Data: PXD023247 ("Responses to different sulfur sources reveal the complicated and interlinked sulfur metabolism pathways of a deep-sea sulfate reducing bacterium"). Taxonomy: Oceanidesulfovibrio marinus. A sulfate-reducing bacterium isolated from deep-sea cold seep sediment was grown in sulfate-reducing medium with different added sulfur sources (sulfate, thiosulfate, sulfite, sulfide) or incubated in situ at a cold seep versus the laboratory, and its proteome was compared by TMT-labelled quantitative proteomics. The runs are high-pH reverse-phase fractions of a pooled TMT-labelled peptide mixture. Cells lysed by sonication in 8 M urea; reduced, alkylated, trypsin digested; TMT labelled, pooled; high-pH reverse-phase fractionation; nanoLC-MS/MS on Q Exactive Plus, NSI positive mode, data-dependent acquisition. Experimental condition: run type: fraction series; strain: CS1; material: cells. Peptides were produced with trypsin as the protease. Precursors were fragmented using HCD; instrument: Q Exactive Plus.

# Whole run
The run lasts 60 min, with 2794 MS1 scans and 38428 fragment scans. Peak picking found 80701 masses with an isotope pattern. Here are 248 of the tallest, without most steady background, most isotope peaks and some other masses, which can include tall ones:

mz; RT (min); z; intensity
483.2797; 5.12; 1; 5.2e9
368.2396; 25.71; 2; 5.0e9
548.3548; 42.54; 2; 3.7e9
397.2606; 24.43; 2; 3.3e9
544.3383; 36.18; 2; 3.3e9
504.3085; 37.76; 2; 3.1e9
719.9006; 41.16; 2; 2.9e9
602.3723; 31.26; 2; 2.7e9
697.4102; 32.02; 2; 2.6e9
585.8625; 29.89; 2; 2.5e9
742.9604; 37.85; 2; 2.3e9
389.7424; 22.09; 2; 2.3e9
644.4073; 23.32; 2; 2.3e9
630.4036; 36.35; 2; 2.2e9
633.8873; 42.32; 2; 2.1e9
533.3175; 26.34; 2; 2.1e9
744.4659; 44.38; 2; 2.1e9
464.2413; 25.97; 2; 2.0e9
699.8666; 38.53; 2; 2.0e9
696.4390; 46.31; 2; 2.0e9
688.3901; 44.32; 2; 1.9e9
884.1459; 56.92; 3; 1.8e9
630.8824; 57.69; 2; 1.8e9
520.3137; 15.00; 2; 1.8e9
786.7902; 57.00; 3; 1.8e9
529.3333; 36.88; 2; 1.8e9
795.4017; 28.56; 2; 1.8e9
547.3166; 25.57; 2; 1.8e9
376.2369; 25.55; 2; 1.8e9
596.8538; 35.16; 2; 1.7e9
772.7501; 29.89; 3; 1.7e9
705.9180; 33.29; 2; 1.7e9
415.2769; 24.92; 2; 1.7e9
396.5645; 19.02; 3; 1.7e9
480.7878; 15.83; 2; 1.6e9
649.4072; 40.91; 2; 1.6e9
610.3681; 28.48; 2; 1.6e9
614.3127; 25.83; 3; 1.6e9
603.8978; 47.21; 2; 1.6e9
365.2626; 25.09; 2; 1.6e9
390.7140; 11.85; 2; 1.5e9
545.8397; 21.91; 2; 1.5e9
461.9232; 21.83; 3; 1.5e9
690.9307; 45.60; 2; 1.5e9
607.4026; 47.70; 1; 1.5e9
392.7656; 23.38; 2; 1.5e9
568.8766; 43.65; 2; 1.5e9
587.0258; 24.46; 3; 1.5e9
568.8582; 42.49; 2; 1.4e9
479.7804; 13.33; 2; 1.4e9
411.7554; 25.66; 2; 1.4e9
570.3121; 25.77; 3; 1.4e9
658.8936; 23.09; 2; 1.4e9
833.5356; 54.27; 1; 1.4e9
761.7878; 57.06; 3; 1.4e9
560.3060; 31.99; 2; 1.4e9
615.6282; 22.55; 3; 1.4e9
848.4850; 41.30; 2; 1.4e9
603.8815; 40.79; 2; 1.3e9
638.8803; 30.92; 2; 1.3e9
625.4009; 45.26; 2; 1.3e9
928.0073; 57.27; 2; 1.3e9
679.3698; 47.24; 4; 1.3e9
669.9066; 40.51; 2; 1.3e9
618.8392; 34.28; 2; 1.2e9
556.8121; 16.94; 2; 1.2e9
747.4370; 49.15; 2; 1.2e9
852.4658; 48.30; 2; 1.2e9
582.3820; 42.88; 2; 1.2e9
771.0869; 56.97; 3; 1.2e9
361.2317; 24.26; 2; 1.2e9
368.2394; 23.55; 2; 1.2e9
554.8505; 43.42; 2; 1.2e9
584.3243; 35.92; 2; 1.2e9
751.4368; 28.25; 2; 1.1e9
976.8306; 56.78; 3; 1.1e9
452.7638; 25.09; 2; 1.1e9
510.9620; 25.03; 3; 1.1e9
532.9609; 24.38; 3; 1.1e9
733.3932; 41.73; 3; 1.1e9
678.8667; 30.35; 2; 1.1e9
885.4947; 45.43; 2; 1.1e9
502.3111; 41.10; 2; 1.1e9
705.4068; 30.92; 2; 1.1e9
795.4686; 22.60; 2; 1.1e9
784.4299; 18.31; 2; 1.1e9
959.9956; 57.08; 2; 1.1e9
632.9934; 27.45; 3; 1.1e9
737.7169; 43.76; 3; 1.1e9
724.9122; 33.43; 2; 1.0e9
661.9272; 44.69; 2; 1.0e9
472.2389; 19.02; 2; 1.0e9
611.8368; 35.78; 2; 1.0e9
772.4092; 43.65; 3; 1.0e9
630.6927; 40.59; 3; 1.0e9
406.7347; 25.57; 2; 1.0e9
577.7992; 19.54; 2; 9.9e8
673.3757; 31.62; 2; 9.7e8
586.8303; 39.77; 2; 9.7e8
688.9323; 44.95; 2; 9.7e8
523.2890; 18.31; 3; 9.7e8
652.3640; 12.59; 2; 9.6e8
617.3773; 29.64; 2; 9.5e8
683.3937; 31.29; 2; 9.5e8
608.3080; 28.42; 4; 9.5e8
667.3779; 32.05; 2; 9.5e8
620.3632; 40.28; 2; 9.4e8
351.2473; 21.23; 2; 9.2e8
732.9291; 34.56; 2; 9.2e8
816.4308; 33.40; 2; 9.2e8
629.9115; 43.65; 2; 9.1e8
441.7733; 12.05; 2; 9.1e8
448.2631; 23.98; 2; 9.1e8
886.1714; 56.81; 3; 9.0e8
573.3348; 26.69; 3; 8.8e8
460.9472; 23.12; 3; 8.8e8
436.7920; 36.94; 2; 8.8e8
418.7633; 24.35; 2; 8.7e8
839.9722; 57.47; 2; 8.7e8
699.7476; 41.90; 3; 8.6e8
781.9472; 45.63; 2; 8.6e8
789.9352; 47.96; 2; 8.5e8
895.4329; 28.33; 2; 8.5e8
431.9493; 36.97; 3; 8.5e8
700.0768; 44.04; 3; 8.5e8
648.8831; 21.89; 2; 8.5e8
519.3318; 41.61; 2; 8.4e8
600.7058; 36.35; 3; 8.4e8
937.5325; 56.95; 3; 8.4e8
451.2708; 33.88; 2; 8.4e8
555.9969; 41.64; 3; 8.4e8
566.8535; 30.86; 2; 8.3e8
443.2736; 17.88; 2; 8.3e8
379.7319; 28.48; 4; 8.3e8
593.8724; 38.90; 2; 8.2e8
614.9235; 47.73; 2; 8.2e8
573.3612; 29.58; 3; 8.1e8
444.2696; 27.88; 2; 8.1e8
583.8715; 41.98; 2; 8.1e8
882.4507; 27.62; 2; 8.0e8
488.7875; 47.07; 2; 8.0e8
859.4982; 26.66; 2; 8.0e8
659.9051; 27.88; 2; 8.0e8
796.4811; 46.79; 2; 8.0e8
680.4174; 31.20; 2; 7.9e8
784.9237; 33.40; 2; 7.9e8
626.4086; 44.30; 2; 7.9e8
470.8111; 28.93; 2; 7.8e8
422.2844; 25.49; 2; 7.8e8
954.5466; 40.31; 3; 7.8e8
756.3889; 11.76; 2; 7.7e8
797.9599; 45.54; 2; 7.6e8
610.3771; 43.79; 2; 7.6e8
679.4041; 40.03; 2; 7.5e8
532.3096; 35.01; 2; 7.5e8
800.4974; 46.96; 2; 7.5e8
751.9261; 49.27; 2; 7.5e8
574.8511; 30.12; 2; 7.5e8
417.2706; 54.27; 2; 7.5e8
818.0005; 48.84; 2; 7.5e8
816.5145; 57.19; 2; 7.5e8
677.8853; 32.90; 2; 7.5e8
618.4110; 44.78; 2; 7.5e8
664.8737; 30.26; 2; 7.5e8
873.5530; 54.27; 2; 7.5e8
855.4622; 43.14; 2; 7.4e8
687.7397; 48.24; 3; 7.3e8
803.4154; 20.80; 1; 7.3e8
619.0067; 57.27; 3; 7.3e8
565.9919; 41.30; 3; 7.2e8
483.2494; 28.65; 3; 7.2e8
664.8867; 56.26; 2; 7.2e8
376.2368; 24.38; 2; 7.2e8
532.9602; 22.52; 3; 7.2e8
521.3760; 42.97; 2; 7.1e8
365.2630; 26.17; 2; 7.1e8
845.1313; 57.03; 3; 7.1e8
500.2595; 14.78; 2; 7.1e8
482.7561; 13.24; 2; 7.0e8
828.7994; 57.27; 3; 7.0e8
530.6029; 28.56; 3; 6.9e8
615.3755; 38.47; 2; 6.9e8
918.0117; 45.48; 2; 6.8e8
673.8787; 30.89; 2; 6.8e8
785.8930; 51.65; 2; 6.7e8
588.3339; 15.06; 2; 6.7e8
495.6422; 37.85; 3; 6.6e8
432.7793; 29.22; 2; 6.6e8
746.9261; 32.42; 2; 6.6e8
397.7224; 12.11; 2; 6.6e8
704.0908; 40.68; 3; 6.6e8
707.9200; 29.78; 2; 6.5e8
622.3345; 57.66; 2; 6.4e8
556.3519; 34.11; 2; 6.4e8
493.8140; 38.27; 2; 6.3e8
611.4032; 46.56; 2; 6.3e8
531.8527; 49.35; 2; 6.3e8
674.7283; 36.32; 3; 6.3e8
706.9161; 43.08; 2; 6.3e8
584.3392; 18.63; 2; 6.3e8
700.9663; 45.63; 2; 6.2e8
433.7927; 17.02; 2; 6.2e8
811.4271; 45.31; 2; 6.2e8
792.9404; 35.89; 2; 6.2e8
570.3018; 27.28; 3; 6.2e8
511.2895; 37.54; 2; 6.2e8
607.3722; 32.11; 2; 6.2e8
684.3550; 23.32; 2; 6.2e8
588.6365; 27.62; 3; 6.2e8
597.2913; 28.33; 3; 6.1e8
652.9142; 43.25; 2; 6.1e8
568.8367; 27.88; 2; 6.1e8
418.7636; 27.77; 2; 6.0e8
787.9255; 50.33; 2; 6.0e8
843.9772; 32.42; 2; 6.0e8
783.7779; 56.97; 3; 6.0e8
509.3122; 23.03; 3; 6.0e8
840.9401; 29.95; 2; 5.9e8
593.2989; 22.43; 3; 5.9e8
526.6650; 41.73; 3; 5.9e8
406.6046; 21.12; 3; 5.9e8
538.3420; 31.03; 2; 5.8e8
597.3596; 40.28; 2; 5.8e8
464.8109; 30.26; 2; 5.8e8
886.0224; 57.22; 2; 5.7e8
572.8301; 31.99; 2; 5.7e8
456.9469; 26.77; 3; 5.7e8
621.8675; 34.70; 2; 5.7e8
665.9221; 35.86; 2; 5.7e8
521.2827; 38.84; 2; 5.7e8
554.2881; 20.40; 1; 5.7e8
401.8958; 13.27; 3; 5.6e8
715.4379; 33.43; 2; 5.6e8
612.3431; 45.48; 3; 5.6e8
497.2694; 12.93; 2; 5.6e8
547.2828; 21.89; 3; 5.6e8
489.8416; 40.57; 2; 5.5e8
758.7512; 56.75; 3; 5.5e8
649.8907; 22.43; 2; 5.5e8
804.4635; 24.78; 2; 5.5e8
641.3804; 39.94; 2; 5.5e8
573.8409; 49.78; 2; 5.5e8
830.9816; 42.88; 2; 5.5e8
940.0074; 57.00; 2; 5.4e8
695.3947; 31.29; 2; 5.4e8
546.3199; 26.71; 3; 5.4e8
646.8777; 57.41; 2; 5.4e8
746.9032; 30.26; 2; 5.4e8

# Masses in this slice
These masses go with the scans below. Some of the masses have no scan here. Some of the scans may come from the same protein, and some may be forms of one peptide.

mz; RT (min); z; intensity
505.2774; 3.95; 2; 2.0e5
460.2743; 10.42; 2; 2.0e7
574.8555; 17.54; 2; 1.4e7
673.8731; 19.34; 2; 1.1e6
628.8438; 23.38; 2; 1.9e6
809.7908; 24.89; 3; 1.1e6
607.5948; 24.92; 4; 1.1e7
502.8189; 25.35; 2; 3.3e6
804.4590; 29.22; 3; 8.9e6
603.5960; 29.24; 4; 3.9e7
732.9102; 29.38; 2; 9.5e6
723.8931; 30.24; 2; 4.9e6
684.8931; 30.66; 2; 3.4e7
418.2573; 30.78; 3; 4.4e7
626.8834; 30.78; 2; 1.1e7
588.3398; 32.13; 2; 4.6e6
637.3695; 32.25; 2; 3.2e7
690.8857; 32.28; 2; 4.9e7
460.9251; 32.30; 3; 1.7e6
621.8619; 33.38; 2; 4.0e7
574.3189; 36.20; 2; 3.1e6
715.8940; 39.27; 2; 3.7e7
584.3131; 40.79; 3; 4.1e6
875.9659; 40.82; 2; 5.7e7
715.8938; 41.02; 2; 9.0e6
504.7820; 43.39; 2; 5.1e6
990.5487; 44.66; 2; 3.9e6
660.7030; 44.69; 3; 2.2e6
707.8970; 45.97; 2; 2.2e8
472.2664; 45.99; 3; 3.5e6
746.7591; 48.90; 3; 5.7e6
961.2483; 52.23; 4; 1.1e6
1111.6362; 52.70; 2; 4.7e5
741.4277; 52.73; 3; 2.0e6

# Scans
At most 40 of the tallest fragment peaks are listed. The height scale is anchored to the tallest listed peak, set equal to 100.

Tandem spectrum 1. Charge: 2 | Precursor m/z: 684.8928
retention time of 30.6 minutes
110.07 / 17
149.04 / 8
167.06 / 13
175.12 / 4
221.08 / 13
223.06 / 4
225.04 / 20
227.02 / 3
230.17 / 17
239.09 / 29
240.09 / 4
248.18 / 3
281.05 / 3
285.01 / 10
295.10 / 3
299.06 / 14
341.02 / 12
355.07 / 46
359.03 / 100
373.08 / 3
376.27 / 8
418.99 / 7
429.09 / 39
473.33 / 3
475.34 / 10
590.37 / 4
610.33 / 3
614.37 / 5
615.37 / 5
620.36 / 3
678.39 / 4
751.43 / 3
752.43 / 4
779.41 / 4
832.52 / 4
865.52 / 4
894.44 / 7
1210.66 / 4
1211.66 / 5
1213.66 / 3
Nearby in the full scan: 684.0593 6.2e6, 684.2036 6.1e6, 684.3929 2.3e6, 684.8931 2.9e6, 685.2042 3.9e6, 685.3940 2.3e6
Ion assignments:
230.17 → tag ion
475.34 → y2+
376.27 → y1+
894.44 → b6+
590.37 → y3+
779.41 → b5+
Putative peptide: (+229.16)-GYTLDDVK(+229.16)
Reliability: fairly high
Source protein: Radical SAM protein (DQK91_18280, A0A6P1ZBI0)

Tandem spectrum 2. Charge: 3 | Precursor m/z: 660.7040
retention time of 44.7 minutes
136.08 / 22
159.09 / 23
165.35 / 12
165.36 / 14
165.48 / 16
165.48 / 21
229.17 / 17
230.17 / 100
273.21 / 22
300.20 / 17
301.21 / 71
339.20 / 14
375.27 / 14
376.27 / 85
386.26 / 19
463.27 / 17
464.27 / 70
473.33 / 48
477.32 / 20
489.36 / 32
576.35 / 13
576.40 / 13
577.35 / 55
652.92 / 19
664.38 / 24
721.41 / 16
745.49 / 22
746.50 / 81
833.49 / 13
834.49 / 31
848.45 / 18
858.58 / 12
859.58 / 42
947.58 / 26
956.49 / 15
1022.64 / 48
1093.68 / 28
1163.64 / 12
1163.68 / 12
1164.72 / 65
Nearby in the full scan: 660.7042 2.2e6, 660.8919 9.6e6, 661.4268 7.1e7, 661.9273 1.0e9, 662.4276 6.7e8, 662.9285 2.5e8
Ion assignments:
230.17 → tag ion
376.27 → y1+
301.21 → b1+
159.09 → immonium W
136.08 → immonium Y
273.21 → a1+
477.32 → y2+
956.49 → b8+
576.40 → y3+
Putative peptide: (+229.16)-AGIEPSGDWYVVTK(+229.16)
Reliability: fairly high
Source protein: ABC transporter substrate-binding protein (DQK91_15525, A0A6P1ZGX9)

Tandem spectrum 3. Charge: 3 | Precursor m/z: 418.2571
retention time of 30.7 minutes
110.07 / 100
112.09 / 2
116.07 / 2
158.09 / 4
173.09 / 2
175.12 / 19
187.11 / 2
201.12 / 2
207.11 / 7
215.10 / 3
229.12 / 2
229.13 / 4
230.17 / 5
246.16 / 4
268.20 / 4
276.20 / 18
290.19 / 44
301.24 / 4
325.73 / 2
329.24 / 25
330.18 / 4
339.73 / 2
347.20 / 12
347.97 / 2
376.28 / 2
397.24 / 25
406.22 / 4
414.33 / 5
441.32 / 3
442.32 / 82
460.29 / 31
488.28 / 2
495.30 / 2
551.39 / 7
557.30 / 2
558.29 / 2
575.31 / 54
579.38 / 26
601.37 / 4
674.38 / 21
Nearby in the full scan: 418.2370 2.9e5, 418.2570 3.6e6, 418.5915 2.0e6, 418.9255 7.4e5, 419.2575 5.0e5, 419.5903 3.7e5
Ion assignments:
110.07 → immonium H
442.32 → b2+
575.31 → y5+
290.19 → b3++
460.29 → y4+
579.38 → b3+
329.24 → b1+
397.24 → b5++
674.38 → y6+
175.12 → y1+
347.20 → y3+
551.39 → a3+
414.33 → a2+
230.17 → tag ion
229.13 → y2-NH3+
301.24 → a1+
158.09 → y1-NH3+
246.16 → y2+
330.18 → y3-NH3+
406.22 → y7++
215.10 → internal VD
173.09 → internal TA
339.73 → b4++
187.11 → internal VD-CO
557.30 → y5-H2O+
558.29 → y5-NH3+
229.12 → internal DL
112.09 → immonium R-NH3
495.30 → b7-H2O++
201.12 → internal DL-CO
Putative peptide: (+229.16)-VLHVDLTAR
Reliability: high
Source protein: Aldehyde ferredoxin oxidoreductase (E8L03_10410, A0ABX6NGH0)

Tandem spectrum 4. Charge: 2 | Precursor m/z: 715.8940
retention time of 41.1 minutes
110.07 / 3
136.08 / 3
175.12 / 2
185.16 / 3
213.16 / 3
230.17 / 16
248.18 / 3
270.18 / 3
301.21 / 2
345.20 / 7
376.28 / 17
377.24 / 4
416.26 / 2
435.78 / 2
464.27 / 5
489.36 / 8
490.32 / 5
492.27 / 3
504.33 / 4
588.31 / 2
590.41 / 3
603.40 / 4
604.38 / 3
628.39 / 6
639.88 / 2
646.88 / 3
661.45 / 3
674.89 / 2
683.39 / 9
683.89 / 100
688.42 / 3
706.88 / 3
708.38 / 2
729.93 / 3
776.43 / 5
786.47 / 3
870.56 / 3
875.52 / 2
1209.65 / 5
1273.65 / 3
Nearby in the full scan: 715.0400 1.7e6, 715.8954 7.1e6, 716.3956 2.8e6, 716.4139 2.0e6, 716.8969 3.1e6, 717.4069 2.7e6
Ion assignments:
683.89 → precursor-CH4SO++
376.28 → y1+
230.17 → tag ion
489.36 → y2+
345.20 → b1+
464.27 → a2+
492.27 → b2+
706.88 → precursor-H2O++
590.41 → y3+
661.45 → y4+
875.52 → y6-CH4SO+
Putative peptide: (+229.16)-DFM(+15.99)MATLK(+229.16)
Reliability: low
Other contenders: (+229.16)-DFMM(+15.99)ATLK(+229.16) - low
Source protein: ABC transporter substrate-binding protein (DQK91_15525, A0A6P1ZGX9)

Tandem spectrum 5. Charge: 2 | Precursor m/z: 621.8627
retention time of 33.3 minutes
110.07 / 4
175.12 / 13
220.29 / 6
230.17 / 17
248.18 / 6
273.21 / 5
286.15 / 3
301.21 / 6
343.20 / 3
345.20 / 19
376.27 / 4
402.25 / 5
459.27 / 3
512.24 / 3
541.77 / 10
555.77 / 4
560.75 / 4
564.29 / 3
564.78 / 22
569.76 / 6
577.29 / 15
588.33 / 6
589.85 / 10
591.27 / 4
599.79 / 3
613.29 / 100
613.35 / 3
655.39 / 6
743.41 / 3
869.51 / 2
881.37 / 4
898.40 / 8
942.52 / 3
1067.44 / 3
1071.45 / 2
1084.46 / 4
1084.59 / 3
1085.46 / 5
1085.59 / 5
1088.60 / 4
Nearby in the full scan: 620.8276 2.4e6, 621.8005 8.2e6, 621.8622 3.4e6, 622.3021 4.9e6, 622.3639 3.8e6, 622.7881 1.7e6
Ion assignments:
230.17 → tag ion
175.12 → y1+
588.33 → b3+
655.39 → y6+
301.21 → b1+
402.25 → b2+
273.21 → a1+
942.52 → y8+
613.35 → precursor-NH3++
286.15 → y2-NH3+
869.51 → b6+
Putative peptide: (+229.16)-ATWPLAAQR
Reliability: high
Source protein: DUF2088 domain-containing protein (E8L03_03240, A0ABX6NCC2)

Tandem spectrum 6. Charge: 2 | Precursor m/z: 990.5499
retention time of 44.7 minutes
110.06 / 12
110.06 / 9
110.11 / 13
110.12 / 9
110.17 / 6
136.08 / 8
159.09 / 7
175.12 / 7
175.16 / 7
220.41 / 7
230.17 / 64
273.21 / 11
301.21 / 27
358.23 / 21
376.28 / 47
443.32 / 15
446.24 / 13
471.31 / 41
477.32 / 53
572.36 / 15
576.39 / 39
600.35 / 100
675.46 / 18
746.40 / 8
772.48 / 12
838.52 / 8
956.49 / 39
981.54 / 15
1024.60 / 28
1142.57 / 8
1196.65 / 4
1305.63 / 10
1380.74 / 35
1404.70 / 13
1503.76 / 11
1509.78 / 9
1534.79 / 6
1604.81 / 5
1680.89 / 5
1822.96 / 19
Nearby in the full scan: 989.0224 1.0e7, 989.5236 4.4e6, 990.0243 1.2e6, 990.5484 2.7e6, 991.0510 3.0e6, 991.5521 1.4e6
The same neutral mass as scan 2, in a different charge state and at about the same time. Shared peaks include scan 2's b1+, b8+, y1+, y2+ and y3+.
Ion assignments:
600.35 → b4+
230.17 → tag ion
477.32 → y2+
376.28 → y1+
471.31 → b3+
956.49 → b8+
576.39 → y3+
1380.74 → y10+
1024.60 → y6+
301.21 → b1+
358.23 → b2+
675.46 → y4+
572.36 → a4+
981.54 → precursor-H2O++
443.32 → a3+
1404.70 → b11+
1503.76 → b12+
273.21 → a1+
1305.63 → b10+
1509.78 → y11+
838.52 → y5+
136.08 → immonium Y
1142.57 → b9+
159.09 → immonium W
1604.81 → b13+
1196.65 → y8+
Putative peptide: (+229.16)-AGIEPSGDWYVVTK(+229.16)
Reliability: high
Source protein: ABC transporter substrate-binding protein (DQK91_15525, A0A6P1ZGX9)

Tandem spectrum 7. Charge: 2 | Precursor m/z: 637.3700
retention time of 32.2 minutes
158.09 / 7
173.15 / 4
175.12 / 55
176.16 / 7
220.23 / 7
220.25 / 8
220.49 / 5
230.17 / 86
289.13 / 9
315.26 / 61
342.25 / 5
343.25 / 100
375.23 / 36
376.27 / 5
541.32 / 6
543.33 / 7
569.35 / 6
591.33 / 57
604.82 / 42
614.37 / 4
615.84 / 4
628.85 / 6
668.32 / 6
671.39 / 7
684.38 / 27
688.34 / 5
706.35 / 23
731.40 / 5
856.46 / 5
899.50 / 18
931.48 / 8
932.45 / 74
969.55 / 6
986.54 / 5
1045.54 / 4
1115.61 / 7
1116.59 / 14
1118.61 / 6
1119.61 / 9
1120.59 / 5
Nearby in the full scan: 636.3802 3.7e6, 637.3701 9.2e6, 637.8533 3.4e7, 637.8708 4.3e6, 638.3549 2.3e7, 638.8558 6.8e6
Ion assignments:
343.25 → b1+
230.17 → tag ion
315.26 → a1+
175.12 → y1+
375.23 → y3+
899.50 → b7+
931.48 → y9+
158.09 → y1-NH3+
543.33 → b3+
671.39 → b5+
628.85 → precursor-NH3++
731.40 → y7+
986.54 → b8+
614.37 → b4+
Putative peptide: (+229.16)-LAEAGIDSIR
Reliability: high
Source protein: Radical SAM protein (DQK91_18280, A0A6P1ZBI0)

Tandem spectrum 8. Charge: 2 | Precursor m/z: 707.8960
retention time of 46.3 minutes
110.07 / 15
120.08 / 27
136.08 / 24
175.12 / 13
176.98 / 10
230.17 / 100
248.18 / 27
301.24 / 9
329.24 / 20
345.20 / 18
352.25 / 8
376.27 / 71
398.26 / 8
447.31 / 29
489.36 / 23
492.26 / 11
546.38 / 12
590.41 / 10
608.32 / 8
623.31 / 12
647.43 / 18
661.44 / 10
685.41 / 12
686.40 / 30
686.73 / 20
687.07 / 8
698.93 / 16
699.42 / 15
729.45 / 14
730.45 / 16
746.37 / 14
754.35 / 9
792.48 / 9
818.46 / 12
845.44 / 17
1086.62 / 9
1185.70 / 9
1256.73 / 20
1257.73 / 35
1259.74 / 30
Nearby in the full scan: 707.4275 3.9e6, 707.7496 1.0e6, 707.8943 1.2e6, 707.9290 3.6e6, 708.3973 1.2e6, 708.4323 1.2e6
Ion assignments:
230.17 → tag ion
376.27 → y1+
120.08 → immonium F
489.36 → y2+
345.20 → b1+
623.31 → b3+
492.26 → b2+
661.44 → y4+
590.41 → y3+
792.48 → y5+
754.35 → b4+
Putative peptide: (+229.16)-DFMMATLK(+229.16)
Reliability: high
Source protein: ABC transporter substrate-binding protein (DQK91_15525, A0A6P1ZGX9)

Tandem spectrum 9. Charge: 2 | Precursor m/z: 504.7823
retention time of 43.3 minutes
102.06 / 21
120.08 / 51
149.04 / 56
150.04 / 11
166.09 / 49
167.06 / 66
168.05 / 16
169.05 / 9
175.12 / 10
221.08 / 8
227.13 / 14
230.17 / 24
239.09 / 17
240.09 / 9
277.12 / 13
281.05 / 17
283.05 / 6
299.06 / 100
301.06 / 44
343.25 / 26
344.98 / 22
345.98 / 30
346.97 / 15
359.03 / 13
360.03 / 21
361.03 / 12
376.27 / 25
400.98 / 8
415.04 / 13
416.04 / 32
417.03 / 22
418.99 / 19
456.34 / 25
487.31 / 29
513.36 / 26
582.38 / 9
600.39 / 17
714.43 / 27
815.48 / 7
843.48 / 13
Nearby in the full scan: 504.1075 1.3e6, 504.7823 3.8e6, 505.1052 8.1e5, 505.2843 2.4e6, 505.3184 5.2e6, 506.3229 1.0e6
Ion assignments:
120.08 → immonium F
166.09 → y1+
714.43 → b5+
343.25 → b1+
513.36 → b3+
456.34 → b2+
230.17 → tag ion
102.06 → immonium E
600.39 → b4+
843.48 → b6+
277.12 → y2-H2O+
582.38 → b4-H2O+
815.48 → a6+
Putative peptide: (+229.16)-LIGSNEF
Reliability: high
Source protein: ABC transporter substrate-binding protein (DQK91_15525, A0A6P1ZGX9)

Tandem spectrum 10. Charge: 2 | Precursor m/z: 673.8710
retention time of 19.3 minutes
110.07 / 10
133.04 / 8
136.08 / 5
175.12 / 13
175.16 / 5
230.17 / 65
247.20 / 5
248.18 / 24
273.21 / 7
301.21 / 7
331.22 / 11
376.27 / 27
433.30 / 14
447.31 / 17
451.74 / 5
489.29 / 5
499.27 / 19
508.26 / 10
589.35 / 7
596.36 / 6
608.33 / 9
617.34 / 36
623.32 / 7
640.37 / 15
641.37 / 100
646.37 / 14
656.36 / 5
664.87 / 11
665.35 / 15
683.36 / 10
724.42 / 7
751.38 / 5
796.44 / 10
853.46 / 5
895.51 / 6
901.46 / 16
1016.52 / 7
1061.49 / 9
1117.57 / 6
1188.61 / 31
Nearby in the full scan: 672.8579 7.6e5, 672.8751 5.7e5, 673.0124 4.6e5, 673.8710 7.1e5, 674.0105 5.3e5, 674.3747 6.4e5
Ion assignments:
230.17 → tag ion
376.27 → y1+
665.35 → precursor-NH3++
433.30 → y2+
664.87 → precursor-H2O++
331.22 → b1+
1016.52 → y6+
623.32 → b3+
724.42 → y4+
596.36 → y3+
136.08 → immonium Y
751.38 → b4+
853.46 → y5+
Putative peptide: (+229.16)-TYEQYGK(+229.16)
Reliability: high
Source protein: STAS domain-containing protein (DQK91_11020, A0A6P1ZJ07)

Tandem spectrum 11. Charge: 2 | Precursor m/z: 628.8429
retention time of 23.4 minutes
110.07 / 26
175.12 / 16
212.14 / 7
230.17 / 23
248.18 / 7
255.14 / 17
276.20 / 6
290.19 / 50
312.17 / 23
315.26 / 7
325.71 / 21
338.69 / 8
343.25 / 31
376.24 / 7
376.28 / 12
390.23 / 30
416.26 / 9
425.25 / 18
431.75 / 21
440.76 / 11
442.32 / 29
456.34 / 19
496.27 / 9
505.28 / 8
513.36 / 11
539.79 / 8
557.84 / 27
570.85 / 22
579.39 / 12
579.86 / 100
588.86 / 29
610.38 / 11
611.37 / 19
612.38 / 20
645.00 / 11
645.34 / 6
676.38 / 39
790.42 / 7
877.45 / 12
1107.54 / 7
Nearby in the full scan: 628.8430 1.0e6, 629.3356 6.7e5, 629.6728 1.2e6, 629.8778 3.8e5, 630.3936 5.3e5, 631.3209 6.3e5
Ion assignments: none made
Putative peptide: unknown

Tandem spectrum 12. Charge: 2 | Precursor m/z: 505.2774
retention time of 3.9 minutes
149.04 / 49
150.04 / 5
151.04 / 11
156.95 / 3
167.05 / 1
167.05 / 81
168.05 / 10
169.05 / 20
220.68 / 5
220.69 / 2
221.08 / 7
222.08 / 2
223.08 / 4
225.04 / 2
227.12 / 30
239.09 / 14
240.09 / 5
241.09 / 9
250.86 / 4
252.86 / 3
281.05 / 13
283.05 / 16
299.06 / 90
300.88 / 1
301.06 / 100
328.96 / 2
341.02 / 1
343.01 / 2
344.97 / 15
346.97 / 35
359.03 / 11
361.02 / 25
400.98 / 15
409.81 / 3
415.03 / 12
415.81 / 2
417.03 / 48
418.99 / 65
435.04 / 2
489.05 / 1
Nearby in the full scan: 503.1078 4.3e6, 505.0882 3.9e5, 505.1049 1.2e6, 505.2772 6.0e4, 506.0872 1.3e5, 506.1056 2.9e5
Ion assignments: none made
Putative peptide: no reliable match

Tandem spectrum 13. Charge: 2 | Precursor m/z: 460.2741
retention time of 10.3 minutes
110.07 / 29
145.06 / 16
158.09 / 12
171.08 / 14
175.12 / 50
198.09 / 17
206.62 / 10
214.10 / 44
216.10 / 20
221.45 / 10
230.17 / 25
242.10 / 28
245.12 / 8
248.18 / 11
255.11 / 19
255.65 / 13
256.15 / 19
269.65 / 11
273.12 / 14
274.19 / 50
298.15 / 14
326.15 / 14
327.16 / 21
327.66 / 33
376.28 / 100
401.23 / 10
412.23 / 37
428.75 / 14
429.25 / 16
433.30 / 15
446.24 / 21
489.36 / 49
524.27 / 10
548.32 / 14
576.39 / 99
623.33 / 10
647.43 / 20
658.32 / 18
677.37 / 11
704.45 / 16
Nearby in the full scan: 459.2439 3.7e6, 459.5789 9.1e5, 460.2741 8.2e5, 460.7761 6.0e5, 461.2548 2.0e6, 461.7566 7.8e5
Ion assignments:
376.28 → y1+
576.39 → y3+
489.36 → y2+
230.17 → tag ion
647.43 → y4+
216.10 → b3+
255.11 → b4-H2O+
198.09 → b3-H2O+
704.45 → y5+
326.15 → b5-H2O+
273.12 → b4+
245.12 → a4+
Putative peptide: AGSGASLK(+229.16)
Reliability: high
Source protein: ABC transporter substrate-binding protein (DQK91_15525, A0A6P1ZGX9)

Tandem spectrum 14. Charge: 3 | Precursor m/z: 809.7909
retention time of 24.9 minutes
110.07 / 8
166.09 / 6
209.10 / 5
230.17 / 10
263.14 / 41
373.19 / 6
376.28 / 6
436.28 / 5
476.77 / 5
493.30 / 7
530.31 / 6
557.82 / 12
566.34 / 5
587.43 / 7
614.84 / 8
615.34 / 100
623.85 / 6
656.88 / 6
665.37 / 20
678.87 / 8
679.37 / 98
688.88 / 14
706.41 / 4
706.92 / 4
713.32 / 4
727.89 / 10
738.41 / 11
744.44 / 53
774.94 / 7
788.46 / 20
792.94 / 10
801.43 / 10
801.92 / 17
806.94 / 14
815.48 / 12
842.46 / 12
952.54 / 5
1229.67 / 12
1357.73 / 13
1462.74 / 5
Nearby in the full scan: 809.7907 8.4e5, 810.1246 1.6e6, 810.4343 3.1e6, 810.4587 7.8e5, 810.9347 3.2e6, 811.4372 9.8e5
Ion assignments:
744.44 → y5+
788.46 → precursor-CH4SO+++
688.88 → b8++
806.94 → b10++
842.46 → b11++
815.48 → y6+
738.41 → b9++
230.17 → tag ion
110.07 → immonium H
376.28 → y1+
530.31 → b5++
952.54 → y7+
476.77 → y7++
Putative peptide: (+229.16)-EK(+229.16)EVDAVM(+15.99)VHAPAAEK(+229.16)
Reliability: fairly high
Source protein: ABC transporter substrate-binding protein (DQK91_15525, A0A6P1ZGX9)

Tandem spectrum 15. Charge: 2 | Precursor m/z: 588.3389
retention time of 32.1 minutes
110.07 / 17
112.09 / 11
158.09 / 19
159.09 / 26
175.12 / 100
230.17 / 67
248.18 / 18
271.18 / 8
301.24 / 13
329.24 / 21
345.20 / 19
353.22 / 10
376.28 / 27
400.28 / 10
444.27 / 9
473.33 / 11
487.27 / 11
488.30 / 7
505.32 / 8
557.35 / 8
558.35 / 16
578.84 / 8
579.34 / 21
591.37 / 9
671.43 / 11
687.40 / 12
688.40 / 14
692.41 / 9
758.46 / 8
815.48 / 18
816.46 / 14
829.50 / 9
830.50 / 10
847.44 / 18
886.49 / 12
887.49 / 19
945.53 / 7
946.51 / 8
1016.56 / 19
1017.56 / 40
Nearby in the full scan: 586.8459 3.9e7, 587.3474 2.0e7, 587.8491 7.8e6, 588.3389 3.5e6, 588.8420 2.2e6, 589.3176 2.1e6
Ion assignments:
175.12 → y1+
230.17 → tag ion
159.09 → immonium W
579.34 → precursor-H2O++
329.24 → b1+
158.09 → y1-NH3+
815.48 → b7+
847.44 → y8+
558.35 → b4+
301.24 → a1+
671.43 → b5+
112.09 → immonium R-NH3
473.33 → a3+
400.28 → b2+
758.46 → b6+
Putative peptide: (+229.16)-VATGLSGWR
Reliability: high
Source protein: DUF2088 domain-containing protein (E8L03_03240, A0ABX6NCC2)

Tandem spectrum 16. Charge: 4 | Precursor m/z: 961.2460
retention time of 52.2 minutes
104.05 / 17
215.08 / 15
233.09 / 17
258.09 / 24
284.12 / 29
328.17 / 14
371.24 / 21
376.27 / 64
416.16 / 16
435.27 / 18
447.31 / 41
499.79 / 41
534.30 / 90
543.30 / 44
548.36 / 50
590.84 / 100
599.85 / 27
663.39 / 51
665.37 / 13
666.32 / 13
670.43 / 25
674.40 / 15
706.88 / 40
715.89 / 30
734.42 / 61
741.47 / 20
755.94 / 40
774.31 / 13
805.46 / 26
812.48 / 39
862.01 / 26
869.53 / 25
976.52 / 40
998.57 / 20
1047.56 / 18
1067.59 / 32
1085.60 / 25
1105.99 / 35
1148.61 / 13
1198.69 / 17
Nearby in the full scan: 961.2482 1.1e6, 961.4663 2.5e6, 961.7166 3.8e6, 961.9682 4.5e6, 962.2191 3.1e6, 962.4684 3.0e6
Ion assignments:
755.94 → b9++
812.48 → b10++
862.01 → b11++
674.40 → b8++
666.32 → y6+
Putative peptide: (+229.16)-K(+229.16)LIGSNEFYIVGPESDPADIADAESVADAYAR
Reliability: low
Source protein: ABC transporter substrate-binding protein (DQK91_15525, A0A6P1ZGX9), if the peptide is right
Likely co-fragmented peptide: (+229.16)-LVLDAQESLMTMAPC(+57.02)SATAADC(+57.02)ETAGNAADTAK(+229.16) (4+, m/z 961.47): y1+ 376.27, y2+ 447.31, y3+ 548.36, y4+ 663.39, b4+ 670.43, y5+ 734.42, b5+ 741.47, y6+ 805.46, b6+ 869.53, y8+ 976.52, b7+ 998.57, y9+ 1047.56, b8+ 1085.60, y10+ 1148.61, b9+ 1198.69

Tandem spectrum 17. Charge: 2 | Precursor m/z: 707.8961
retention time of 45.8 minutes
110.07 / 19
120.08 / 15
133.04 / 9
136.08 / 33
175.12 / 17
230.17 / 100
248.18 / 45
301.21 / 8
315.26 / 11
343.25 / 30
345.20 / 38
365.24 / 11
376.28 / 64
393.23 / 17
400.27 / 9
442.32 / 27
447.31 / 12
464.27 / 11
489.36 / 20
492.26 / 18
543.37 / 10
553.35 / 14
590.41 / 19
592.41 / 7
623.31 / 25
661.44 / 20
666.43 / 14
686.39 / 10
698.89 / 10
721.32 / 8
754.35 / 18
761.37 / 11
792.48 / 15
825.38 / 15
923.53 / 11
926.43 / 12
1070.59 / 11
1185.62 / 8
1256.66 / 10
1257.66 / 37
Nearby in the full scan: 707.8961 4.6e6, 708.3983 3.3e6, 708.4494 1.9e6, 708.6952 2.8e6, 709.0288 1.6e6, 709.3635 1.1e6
Same precursor as scan 8. The peaks in common include scan 8's b2+, b3+, b4+, y1+, y2+, y3+, y4+ and y5+.
Ion assignments:
230.17 → tag ion
376.28 → y1+
345.20 → b1+
623.31 → b3+
661.44 → y4+
489.36 → y2+
590.41 → y3+
754.35 → b4+
492.26 → b2+
120.08 → immonium F
792.48 → y5+
825.38 → b5+
926.43 → b6+
923.53 → y6+
1070.59 → y7+
464.27 → a2+
698.89 → precursor-H2O++
Putative peptide: (+229.16)-DFMMATLK(+229.16)
Reliability: high
Source protein: ABC transporter substrate-binding protein (DQK91_15525, A0A6P1ZGX9)

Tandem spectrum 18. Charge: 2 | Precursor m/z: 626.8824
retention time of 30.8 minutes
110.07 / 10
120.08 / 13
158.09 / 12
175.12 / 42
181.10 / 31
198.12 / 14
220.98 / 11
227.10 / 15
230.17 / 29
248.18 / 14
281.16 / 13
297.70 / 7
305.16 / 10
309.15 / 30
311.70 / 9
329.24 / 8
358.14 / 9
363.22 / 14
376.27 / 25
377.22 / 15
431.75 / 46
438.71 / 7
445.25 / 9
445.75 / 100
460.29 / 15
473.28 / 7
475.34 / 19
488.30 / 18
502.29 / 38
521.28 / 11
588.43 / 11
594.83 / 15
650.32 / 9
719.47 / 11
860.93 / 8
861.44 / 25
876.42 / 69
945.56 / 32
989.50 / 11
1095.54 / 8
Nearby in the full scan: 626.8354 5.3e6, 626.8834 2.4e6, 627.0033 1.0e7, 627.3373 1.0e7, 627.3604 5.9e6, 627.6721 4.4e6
Same neutral mass as scan 3, in a different charge state and at about the same time. The peaks in common include scan 3's b1+, y1+ and y4+.
Ion assignments:
175.12 → y1+
230.17 → tag ion
460.29 → y4+
158.09 → y1-NH3+
110.07 → immonium H
329.24 → b1+
Putative peptide: (+229.16)-VLHVDLTAR
Reliability: fairly high
Source protein: Aldehyde ferredoxin oxidoreductase (E8L03_10410, A0ABX6NGH0)

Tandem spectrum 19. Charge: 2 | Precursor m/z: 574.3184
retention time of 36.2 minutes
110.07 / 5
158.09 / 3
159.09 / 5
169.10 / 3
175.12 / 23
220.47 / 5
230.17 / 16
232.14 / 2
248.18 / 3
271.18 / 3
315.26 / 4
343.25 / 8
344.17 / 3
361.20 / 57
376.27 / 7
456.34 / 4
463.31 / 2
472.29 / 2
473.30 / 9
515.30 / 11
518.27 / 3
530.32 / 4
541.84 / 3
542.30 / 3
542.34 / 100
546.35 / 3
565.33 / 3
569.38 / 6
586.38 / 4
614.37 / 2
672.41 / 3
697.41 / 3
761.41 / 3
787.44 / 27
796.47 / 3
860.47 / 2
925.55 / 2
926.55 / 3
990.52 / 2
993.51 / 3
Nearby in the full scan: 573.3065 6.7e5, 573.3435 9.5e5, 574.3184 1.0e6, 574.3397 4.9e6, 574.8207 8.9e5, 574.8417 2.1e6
Ion assignments:
361.20 → y2+
787.44 → b5+
175.12 → y1+
230.17 → tag ion
343.25 → b1+
159.09 → immonium W
456.34 → b2+
315.26 → a1+
344.17 → y2-NH3+
158.09 → y1-NH3+
672.41 → b4+
Putative peptide: (+229.16)-ILSEDWR
Reliability: high
Source protein: L,D-TPase catalytic domain-containing protein (DQK91_03245, A0A6P1ZMP6)
Likely co-fragmented peptide: (+229.16)-GLDVM(+15.99)VIR (2+, m/z 574.34): b3+ 515.30, b4+ 614.37, b5+ 761.41, b6+ 860.47

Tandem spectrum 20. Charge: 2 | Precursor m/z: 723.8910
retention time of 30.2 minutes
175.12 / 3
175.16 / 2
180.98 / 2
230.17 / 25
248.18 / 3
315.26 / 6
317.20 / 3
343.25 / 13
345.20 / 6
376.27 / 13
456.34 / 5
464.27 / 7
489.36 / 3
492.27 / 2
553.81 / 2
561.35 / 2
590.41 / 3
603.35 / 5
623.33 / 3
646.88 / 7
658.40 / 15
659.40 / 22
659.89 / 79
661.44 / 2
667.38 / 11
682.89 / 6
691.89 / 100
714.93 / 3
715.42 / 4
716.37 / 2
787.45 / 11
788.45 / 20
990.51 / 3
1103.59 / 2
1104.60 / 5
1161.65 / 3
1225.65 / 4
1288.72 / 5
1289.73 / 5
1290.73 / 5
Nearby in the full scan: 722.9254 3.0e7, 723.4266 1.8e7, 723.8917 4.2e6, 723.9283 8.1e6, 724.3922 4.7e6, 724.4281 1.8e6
Relative to scan 17, the neutral mass is about 31.99 Da heavier. The peaks in common include that scan's b1+, b2+, y1+, y2+, y3+ and y4+.
Ion assignments:
691.89 → precursor-CH4SO++
230.17 → tag ion
376.27 → y1+
464.27 → a2+
345.20 → b1+
489.36 → y2+
317.20 → a1+
590.41 → y3+
492.27 → b2+
661.44 → y4+
Putative peptide: (+229.16)-DFM(+15.99)M(+15.99)ATLK(+229.16)
Reliability: fairly high
Source protein: ABC transporter substrate-binding protein (DQK91_15525, A0A6P1ZGX9)

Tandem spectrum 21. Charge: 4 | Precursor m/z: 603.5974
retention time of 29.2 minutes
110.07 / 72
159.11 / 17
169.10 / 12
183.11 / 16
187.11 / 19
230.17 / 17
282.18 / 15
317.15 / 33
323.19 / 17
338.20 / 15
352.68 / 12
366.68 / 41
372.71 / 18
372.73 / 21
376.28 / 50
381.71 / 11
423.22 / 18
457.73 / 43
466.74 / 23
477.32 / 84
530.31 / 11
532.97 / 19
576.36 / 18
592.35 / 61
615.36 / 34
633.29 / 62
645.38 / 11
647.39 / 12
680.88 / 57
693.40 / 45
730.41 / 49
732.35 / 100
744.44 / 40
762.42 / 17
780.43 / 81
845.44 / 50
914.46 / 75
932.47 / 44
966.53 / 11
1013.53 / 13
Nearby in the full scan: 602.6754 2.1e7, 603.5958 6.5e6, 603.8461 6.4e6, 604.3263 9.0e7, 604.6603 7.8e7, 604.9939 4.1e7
Relative to scan 14, the neutral mass is about 15.99 Da lighter. Shared peaks include scan 14's b5++, y1+ and y5+. Shifted by that mass, divided by the ion's charge: scan 14's b8++ to 680.88, b9++ to 730.41.
Ion assignments:
110.07 → immonium H
680.88 → b8++
376.28 → y1+
730.41 → b9++
744.44 → y5+
615.36 → b7++
372.73 → y5++
532.97 → b10+++
576.36 → y3+
230.17 → tag ion
647.39 → y4+
530.31 → b5++
Putative peptide: (+229.16)-EK(+229.16)EVDAVMVHAPAAEK(+229.16)
Reliability: high
Source protein: ABC transporter substrate-binding protein (DQK91_15525, A0A6P1ZGX9)

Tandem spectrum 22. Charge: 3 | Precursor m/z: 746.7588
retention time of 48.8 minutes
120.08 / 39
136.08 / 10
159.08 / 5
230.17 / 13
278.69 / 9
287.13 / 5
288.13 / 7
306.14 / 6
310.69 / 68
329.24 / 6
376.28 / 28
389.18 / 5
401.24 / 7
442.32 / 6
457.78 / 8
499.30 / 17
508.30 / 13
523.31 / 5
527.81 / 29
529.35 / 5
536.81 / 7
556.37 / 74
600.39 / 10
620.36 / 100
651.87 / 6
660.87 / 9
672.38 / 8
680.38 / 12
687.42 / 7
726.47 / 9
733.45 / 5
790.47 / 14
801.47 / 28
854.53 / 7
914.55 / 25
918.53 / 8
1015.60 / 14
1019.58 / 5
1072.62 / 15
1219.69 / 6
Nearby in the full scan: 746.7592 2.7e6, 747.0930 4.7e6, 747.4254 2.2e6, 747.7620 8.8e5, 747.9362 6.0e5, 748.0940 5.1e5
Ion assignments:
620.36 → y3+
556.37 → y3-CH4SO+
310.69 → y3++
120.08 → immonium F
376.28 → y1+
801.47 → b7+
914.55 → b8+
1072.62 → b10+
790.47 → y5+
1015.60 → b9+
230.17 → tag ion
600.39 → b4+
278.69 → y3-CH4SO++
726.47 → y5-CH4SO+
918.53 → y7+
687.42 → b5+
854.53 → y7-CH4SO+
288.13 → internal TGF-H2O
306.14 → internal TGF
329.24 → b1+
1219.69 → b11+
442.32 → b2+
529.35 → b3+
523.31 → y2+
287.13 → internal TGAG
1019.58 → y8+
733.45 → y4+
159.08 → internal SA
Putative peptide: (+229.16)-VLSASGGLTGFTGAGLPM(+15.99)K(+229.16)
Reliability: high
Source protein: Methylated-DNA--protein-cysteine methyltransferase (DQK91_04580, A0A6P1ZLX9)

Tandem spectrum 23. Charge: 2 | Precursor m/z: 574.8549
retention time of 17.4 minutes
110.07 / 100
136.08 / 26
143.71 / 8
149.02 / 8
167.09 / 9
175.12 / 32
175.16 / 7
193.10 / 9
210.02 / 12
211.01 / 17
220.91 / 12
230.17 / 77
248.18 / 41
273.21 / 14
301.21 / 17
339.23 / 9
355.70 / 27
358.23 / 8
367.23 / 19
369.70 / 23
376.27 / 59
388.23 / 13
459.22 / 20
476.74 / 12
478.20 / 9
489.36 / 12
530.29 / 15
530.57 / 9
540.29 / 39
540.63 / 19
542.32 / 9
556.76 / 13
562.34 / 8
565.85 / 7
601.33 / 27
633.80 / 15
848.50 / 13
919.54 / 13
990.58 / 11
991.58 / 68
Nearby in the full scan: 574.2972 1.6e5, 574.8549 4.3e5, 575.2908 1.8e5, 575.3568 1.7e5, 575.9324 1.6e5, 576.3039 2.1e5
Ion assignments:
230.17 → tag ion
376.27 → y1+
301.21 → b1+
273.21 → a1+
848.50 → y7+
489.36 → y2+
358.23 → b2+
565.85 → precursor-H2O++
Putative peptide: (+229.16)-AGSGASLK(+229.16)
Reliability: high
Source protein: ABC transporter substrate-binding protein (DQK91_15525, A0A6P1ZGX9)

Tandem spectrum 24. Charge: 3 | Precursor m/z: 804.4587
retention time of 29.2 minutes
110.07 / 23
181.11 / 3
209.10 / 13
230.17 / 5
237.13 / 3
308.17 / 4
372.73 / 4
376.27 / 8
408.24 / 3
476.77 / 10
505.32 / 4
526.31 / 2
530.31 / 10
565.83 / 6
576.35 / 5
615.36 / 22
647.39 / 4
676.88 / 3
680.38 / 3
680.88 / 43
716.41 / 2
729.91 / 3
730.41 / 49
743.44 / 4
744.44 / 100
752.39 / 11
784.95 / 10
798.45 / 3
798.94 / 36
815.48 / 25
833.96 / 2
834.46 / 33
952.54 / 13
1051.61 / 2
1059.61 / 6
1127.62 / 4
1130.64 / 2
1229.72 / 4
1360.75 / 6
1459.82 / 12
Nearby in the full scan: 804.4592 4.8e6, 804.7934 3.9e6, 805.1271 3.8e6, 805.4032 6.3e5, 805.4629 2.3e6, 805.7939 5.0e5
Same neutral mass as scan 21, at another charge and at about the same time. Recurring here: that scan's b7++, b8++, b9++, y1+, y3+, y4+, y5+ and y5++.
Ion assignments:
744.44 → y5+
730.41 → b9++
680.88 → b8++
798.94 → b10++
834.46 → b11++
815.48 → y6+
110.07 → immonium H
615.36 → b7++
209.10 → internal HA
952.54 → y7+
1459.82 → b9+
476.77 → y7++
530.31 → b5++
376.27 → y1+
565.83 → b6++
1360.75 → b8+
1059.61 → b5+
230.17 → tag ion
576.35 → y3+
505.32 → y2+
647.39 → y4+
372.73 → y5++
1229.72 → b7+
308.17 → internal VHA
798.45 → precursor-H2O+++
181.11 → internal HA-CO
676.88 → y11++
237.13 → internal VH
408.24 → y6++
526.31 → y8++
1051.61 → y8+
1130.64 → b6+
Putative peptide: (+229.16)-EK(+229.16)EVDAVMVHAPAAEK(+229.16)
Reliability: high
Source protein: ABC transporter substrate-binding protein (DQK91_15525, A0A6P1ZGX9)

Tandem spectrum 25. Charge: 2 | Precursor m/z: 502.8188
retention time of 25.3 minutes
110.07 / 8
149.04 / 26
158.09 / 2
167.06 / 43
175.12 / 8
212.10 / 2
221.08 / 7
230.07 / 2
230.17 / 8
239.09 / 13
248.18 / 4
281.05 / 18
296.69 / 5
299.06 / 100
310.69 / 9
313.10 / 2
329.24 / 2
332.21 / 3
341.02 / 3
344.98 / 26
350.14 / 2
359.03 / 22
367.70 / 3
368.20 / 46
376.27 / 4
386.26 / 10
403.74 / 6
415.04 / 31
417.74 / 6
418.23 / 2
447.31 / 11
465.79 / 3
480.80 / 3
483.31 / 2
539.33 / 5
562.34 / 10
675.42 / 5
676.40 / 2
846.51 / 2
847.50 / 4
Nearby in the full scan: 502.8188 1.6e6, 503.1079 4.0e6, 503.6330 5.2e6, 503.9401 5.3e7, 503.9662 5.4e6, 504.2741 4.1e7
Ion assignments:
175.12 → y1+
230.17 → tag ion
676.40 → y6+
329.24 → b1+
158.09 → y1-NH3+
Putative peptide: (+229.16)-VLSVTTR
Reliability: fairly high
Source protein: Transcriptional regulator (DQK91_07960, A0A6P1ZH72)

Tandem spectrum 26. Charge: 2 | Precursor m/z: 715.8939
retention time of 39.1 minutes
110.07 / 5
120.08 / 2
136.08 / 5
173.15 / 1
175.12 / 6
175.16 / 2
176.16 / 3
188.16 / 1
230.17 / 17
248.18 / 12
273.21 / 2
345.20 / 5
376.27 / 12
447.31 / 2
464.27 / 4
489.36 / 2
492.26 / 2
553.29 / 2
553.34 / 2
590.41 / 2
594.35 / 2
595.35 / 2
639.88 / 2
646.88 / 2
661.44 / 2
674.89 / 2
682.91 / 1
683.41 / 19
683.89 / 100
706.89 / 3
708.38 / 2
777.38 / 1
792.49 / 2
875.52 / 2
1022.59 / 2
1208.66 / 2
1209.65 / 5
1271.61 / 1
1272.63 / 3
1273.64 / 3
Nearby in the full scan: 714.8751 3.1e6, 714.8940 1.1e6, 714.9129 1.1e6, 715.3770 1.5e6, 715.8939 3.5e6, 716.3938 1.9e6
Against scan 20, this peptide measures about 15.99 Da lighter. Shared peaks include scan 20's b1+, b2+, y1+, y2+, y3+ and y4+.
Ion assignments:
683.89 → precursor-CH4SO++
230.17 → tag ion
376.27 → y1+
345.20 → b1+
464.27 → a2+
706.89 → precursor-H2O++
489.36 → y2+
590.41 → y3+
492.26 → b2+
661.44 → y4+
120.08 → immonium F
1022.59 → y7-CH4SO+
792.49 → y5+
875.52 → y6-CH4SO+
777.38 → b5-CH4SO+
Putative peptide: (+229.16)-DFM(+15.99)MATLK(+229.16)
Reliability: fairly high
Source protein: ABC transporter substrate-binding protein (DQK91_15525, A0A6P1ZGX9)

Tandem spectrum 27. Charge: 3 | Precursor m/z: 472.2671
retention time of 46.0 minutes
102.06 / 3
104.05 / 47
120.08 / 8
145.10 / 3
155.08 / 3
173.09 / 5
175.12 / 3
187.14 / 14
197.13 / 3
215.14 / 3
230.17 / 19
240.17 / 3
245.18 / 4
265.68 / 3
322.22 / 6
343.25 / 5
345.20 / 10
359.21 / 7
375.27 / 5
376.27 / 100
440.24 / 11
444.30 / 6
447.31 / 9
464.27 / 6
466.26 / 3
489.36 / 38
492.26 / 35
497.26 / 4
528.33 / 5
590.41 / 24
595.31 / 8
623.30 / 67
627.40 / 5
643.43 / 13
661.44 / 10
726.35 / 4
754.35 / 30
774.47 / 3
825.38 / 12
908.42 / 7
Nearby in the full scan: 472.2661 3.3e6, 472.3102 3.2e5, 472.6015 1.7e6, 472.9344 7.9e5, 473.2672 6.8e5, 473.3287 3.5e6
Same neutral mass as scan 17, in a different charge state and at about the same time. Shared peaks include that scan's b2+, b3+, b4+, b5+, y1+, y2+, y3+ and y4+.
Ion assignments:
376.27 → y1+
623.30 → b3+
104.05 → immonium M
489.36 → y2+
492.26 → b2+
754.35 → b4+
590.41 → y3+
230.17 → tag ion
187.14 → internal TL-CO
643.43 → y4-H2O+
825.38 → b5+
661.44 → y4+
345.20 → b1+
120.08 → immonium F
595.31 → a3+
908.42 → b6-H2O+
464.27 → a2+
322.22 → y4-H2O++
173.09 → internal AT
726.35 → a4+
245.18 → y2++
145.10 → internal AT-CO
197.13 → internal TL-H2O
215.14 → internal TL
774.47 → y5-H2O+
155.08 → internal AT-H2O
466.26 → precursor-H2O+++
Putative peptide: (+229.16)-DFMMATLK(+229.16)
Reliability: high
Source protein: ABC transporter substrate-binding protein (DQK91_15525, A0A6P1ZGX9)

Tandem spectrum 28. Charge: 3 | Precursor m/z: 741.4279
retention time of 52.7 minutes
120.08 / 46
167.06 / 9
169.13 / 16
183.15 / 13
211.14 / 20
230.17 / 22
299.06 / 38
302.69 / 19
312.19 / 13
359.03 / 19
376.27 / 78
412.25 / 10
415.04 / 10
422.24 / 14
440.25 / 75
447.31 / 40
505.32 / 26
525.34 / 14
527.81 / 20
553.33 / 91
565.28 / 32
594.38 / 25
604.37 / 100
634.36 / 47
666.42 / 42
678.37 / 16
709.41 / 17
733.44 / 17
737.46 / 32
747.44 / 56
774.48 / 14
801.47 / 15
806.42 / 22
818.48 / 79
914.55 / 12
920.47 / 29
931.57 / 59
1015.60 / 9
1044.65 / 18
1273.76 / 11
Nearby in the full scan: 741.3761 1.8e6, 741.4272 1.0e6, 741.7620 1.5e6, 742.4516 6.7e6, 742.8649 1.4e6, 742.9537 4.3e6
Relative to scan 22, this peptide measures about 15.99 Da lighter. Recurring here: scan 22's b7+, b8+, b9+ and y1+. Moved by the same mass, divided by the ion's charge: that scan's y3+ to 604.37, y3++ to 302.69, y5+ to 774.48.
Ion assignments:
604.37 → y3+
376.27 → y1+
120.08 → immonium F
230.17 → tag ion
302.69 → y3++
801.47 → b7+
774.48 → y5+
914.55 → b8+
1015.60 → b9+
Putative peptide: (+229.16)-VLSASGGLTGFTGAGLPMK(+229.16)
Reliability: fairly high
Source protein: Methylated-DNA--protein-cysteine methyltransferase (DQK91_04580, A0A6P1ZLX9)

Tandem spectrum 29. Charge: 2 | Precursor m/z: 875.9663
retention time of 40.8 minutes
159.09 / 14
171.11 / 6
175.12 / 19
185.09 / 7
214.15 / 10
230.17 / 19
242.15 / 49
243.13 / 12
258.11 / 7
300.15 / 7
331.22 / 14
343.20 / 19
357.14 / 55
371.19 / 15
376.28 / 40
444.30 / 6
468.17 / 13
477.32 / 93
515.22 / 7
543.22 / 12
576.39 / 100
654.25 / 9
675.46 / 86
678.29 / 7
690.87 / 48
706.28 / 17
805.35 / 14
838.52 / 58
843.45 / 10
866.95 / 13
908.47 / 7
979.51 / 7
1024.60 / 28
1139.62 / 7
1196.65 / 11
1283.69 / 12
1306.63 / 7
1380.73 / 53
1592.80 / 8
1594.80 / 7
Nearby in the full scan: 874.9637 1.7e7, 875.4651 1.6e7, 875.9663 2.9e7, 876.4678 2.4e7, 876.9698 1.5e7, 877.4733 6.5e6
Relative to scan 6, this peptide measures about 229.17 Da lighter. Recurring here: that scan's y1+, y2+, y3+, y4+, y5+, y6+, y8+ and y10+. Moved by the same mass: that scan's b3+ to 242.15, b4+ to 371.19.
Ion assignments:
576.39 → y3+
477.32 → y2+
675.46 → y4+
838.52 → y5+
357.14 → internal PSGD
1380.73 → y10+
242.15 → b3+
690.87 → y10++
376.28 → y1+
1024.60 → y6+
343.20 → a4+
230.17 → tag ion
706.28 → internal PSGDWY
371.19 → b4+
159.09 → immonium W
866.95 → precursor-H2O++
543.22 → internal PSGDW
243.13 → internal IE
1283.69 → y9+
1196.65 → y8+
214.15 → a3+
1139.62 → y7+
185.09 → internal PS
300.15 → internal GIE
171.11 → internal GI
Putative peptide: AGIEPSGDWYVVTK(+229.16)
Reliability: high
Source protein: ABC transporter substrate-binding protein (DQK91_15525, A0A6P1ZGX9)

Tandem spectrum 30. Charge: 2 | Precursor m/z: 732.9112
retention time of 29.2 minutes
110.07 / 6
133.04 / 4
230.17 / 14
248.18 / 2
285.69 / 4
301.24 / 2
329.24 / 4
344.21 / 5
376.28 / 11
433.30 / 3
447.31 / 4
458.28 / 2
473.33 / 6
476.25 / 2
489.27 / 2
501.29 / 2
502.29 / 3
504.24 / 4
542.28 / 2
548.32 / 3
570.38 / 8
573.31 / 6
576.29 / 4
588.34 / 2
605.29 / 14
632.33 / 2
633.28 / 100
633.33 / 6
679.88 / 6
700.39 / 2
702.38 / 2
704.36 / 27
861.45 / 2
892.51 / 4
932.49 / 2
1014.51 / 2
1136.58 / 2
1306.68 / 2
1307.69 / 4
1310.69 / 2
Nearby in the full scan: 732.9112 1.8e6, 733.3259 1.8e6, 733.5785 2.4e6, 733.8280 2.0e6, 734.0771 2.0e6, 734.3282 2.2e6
Ion assignments:
230.17 → tag ion
376.28 → y1+
573.31 → b3+
447.31 → y2+
892.51 → y7+
329.24 → b1+
301.24 → a1+
458.28 → b2+
1136.58 → y9+
Putative peptide: (+229.16)-VEDSGMGIAK(+229.16)
Reliability: fairly high
Source protein: histidine kinase (E8L03_17180, A0ABX6NIT4)

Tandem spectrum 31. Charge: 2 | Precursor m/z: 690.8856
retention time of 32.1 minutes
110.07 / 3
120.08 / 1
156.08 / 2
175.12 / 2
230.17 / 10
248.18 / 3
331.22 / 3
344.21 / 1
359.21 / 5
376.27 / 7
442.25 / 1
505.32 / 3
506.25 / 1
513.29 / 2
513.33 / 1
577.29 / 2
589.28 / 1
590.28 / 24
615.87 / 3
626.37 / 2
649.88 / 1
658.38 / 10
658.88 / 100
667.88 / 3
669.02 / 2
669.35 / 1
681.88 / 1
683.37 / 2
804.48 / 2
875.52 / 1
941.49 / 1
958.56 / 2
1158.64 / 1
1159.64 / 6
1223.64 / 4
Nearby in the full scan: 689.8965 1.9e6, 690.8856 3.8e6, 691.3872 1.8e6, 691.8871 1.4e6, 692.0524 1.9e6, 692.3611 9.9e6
Ion assignments:
658.88 → precursor-CH4SO++
230.17 → tag ion
376.27 → y1+
359.21 → b1+
331.22 → a1+
505.32 → y2+
626.37 → b4-CH4SO+
513.29 → b3-CH4SO+
958.56 → y6-CH4SO+
577.29 → b3+
804.48 → y4+
875.52 → y5+
681.88 → precursor-H2O++
941.49 → b6-CH4SO+
442.25 → b2-CH4SO+
506.25 → b2+
Putative peptide: (+229.16)-EM(+15.99)AIWEK(+229.16)
Reliability: fairly high
Source protein: ABC transporter substrate-binding protein (DQK91_15525, A0A6P1ZGX9)

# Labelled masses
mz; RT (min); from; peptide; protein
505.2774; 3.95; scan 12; not assigned; -
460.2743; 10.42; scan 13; AGSGASLK(+229.16); ABC transporter substrate-binding protein (A0A6P1ZGX9)
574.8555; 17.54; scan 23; (+229.16)-AGSGASLK(+229.16); ABC transporter substrate-binding protein (A0A6P1ZGX9)
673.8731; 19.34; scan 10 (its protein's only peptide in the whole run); (+229.16)-TYEQYGK(+229.16); STAS domain-containing protein (A0A6P1ZJ07) (rests on one peptide)
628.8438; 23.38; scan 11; not assigned; -
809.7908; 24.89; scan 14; (+229.16)-EK(+229.16)EVDAVM(+15.99)VHAPAAEK(+229.16); ABC transporter substrate-binding protein (A0A6P1ZGX9)
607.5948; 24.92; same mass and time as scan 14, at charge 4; (+229.16)-EK(+229.16)EVDAVM(+15.99)VHAPAAEK(+229.16); ABC transporter substrate-binding protein (A0A6P1ZGX9)
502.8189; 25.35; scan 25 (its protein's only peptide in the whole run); (+229.16)-VLSVTTR; Transcriptional regulator (A0A6P1ZH72) (rests on one peptide)
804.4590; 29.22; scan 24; (+229.16)-EK(+229.16)EVDAVMVHAPAAEK(+229.16); ABC transporter substrate-binding protein (A0A6P1ZGX9)
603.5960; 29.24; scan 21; (+229.16)-EK(+229.16)EVDAVMVHAPAAEK(+229.16); ABC transporter substrate-binding protein (A0A6P1ZGX9)
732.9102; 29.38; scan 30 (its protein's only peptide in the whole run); (+229.16)-VEDSGMGIAK(+229.16); histidine kinase (A0ABX6NIT4) (rests on one peptide)
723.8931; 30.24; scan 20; (+229.16)-DFM(+15.99)M(+15.99)ATLK(+229.16); ABC transporter substrate-binding protein (A0A6P1ZGX9)
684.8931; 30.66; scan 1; (+229.16)-GYTLDDVK(+229.16); Radical SAM protein (A0A6P1ZBI0)
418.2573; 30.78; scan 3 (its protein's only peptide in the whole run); (+229.16)-VLHVDLTAR; Aldehyde ferredoxin oxidoreductase (A0ABX6NGH0) (rests on one peptide)
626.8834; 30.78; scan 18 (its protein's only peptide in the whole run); (+229.16)-VLHVDLTAR; Aldehyde ferredoxin oxidoreductase (A0ABX6NGH0) (rests on one peptide)
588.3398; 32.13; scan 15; (+229.16)-VATGLSGWR; DUF2088 domain-containing protein (A0ABX6NCC2)
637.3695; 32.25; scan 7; (+229.16)-LAEAGIDSIR; Radical SAM protein (A0A6P1ZBI0)
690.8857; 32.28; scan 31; (+229.16)-EM(+15.99)AIWEK(+229.16); ABC transporter substrate-binding protein (A0A6P1ZGX9)
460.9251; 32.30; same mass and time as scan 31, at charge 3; (+229.16)-EM(+15.99)AIWEK(+229.16); ABC transporter substrate-binding protein (A0A6P1ZGX9)
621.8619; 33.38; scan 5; (+229.16)-ATWPLAAQR; DUF2088 domain-containing protein (A0ABX6NCC2)
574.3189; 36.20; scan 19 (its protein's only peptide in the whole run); (+229.16)-ILSEDWR; L,D-TPase catalytic domain-containing protein (A0A6P1ZMP6) (rests on one peptide)
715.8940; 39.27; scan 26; (+229.16)-DFM(+15.99)MATLK(+229.16); ABC transporter substrate-binding protein (A0A6P1ZGX9)
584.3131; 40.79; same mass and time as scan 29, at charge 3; AGIEPSGDWYVVTK(+229.16); ABC transporter substrate-binding protein (A0A6P1ZGX9)
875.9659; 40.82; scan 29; AGIEPSGDWYVVTK(+229.16); ABC transporter substrate-binding protein (A0A6P1ZGX9)
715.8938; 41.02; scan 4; (+229.16)-DFM(+15.99)MATLK(+229.16) (site uncertain); ABC transporter substrate-binding protein (A0A6P1ZGX9)
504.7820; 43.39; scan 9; (+229.16)-LIGSNEF; ABC transporter substrate-binding protein (A0A6P1ZGX9)
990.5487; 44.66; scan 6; (+229.16)-AGIEPSGDWYVVTK(+229.16); ABC transporter substrate-binding protein (A0A6P1ZGX9)
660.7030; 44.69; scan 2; (+229.16)-AGIEPSGDWYVVTK(+229.16); ABC transporter substrate-binding protein (A0A6P1ZGX9)
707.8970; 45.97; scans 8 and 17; (+229.16)-DFMMATLK(+229.16); ABC transporter substrate-binding protein (A0A6P1ZGX9)
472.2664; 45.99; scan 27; (+229.16)-DFMMATLK(+229.16); ABC transporter substrate-binding protein (A0A6P1ZGX9)
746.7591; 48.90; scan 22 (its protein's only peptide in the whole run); (+229.16)-VLSASGGLTGFTGAGLPM(+15.99)K(+229.16); Methylated-DNA--protein-cysteine methyltransferase (A0A6P1ZLX9) (rests on one peptide)
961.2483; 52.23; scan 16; (+229.16)-K(+229.16)LIGSNEFYIVGPESDPADIADAESVADAYAR (uncertain); ABC transporter substrate-binding protein (A0A6P1ZGX9), if the peptide is right
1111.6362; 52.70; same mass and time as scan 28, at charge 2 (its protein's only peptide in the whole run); (+229.16)-VLSASGGLTGFTGAGLPMK(+229.16); Methylated-DNA--protein-cysteine methyltransferase (A0A6P1ZLX9) (rests on one peptide)
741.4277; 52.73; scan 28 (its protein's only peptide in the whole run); (+229.16)-VLSASGGLTGFTGAGLPMK(+229.16); Methylated-DNA--protein-cysteine methyltransferase (A0A6P1ZLX9) (rests on one peptide)

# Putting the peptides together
- Scans 1 and 7: 2 peptides of Radical SAM protein (DQK91_18280, A0A6P1ZBI0). These scans cover residues 290-299 and 318-325 of its 454 residues.
- Scans 2, 4, 6, 8, 9, 13, 14, 17, 20, 21, 23, 24, 26, 27, 29 and 31: 6 peptides of ABC transporter substrate-binding protein (DQK91_15525, A0A6P1ZGX9). These scans cover residues 67-74, 78-93, 106-112 and 157-185 of its 281 residues. Scan 16 may belong here too.
- Scans 5 and 15: 2 peptides of DUF2088 domain-containing protein (E8L03_03240, A0ABX6NCC2). These scans cover residues 195-203 and 274-282 of its 477 residues.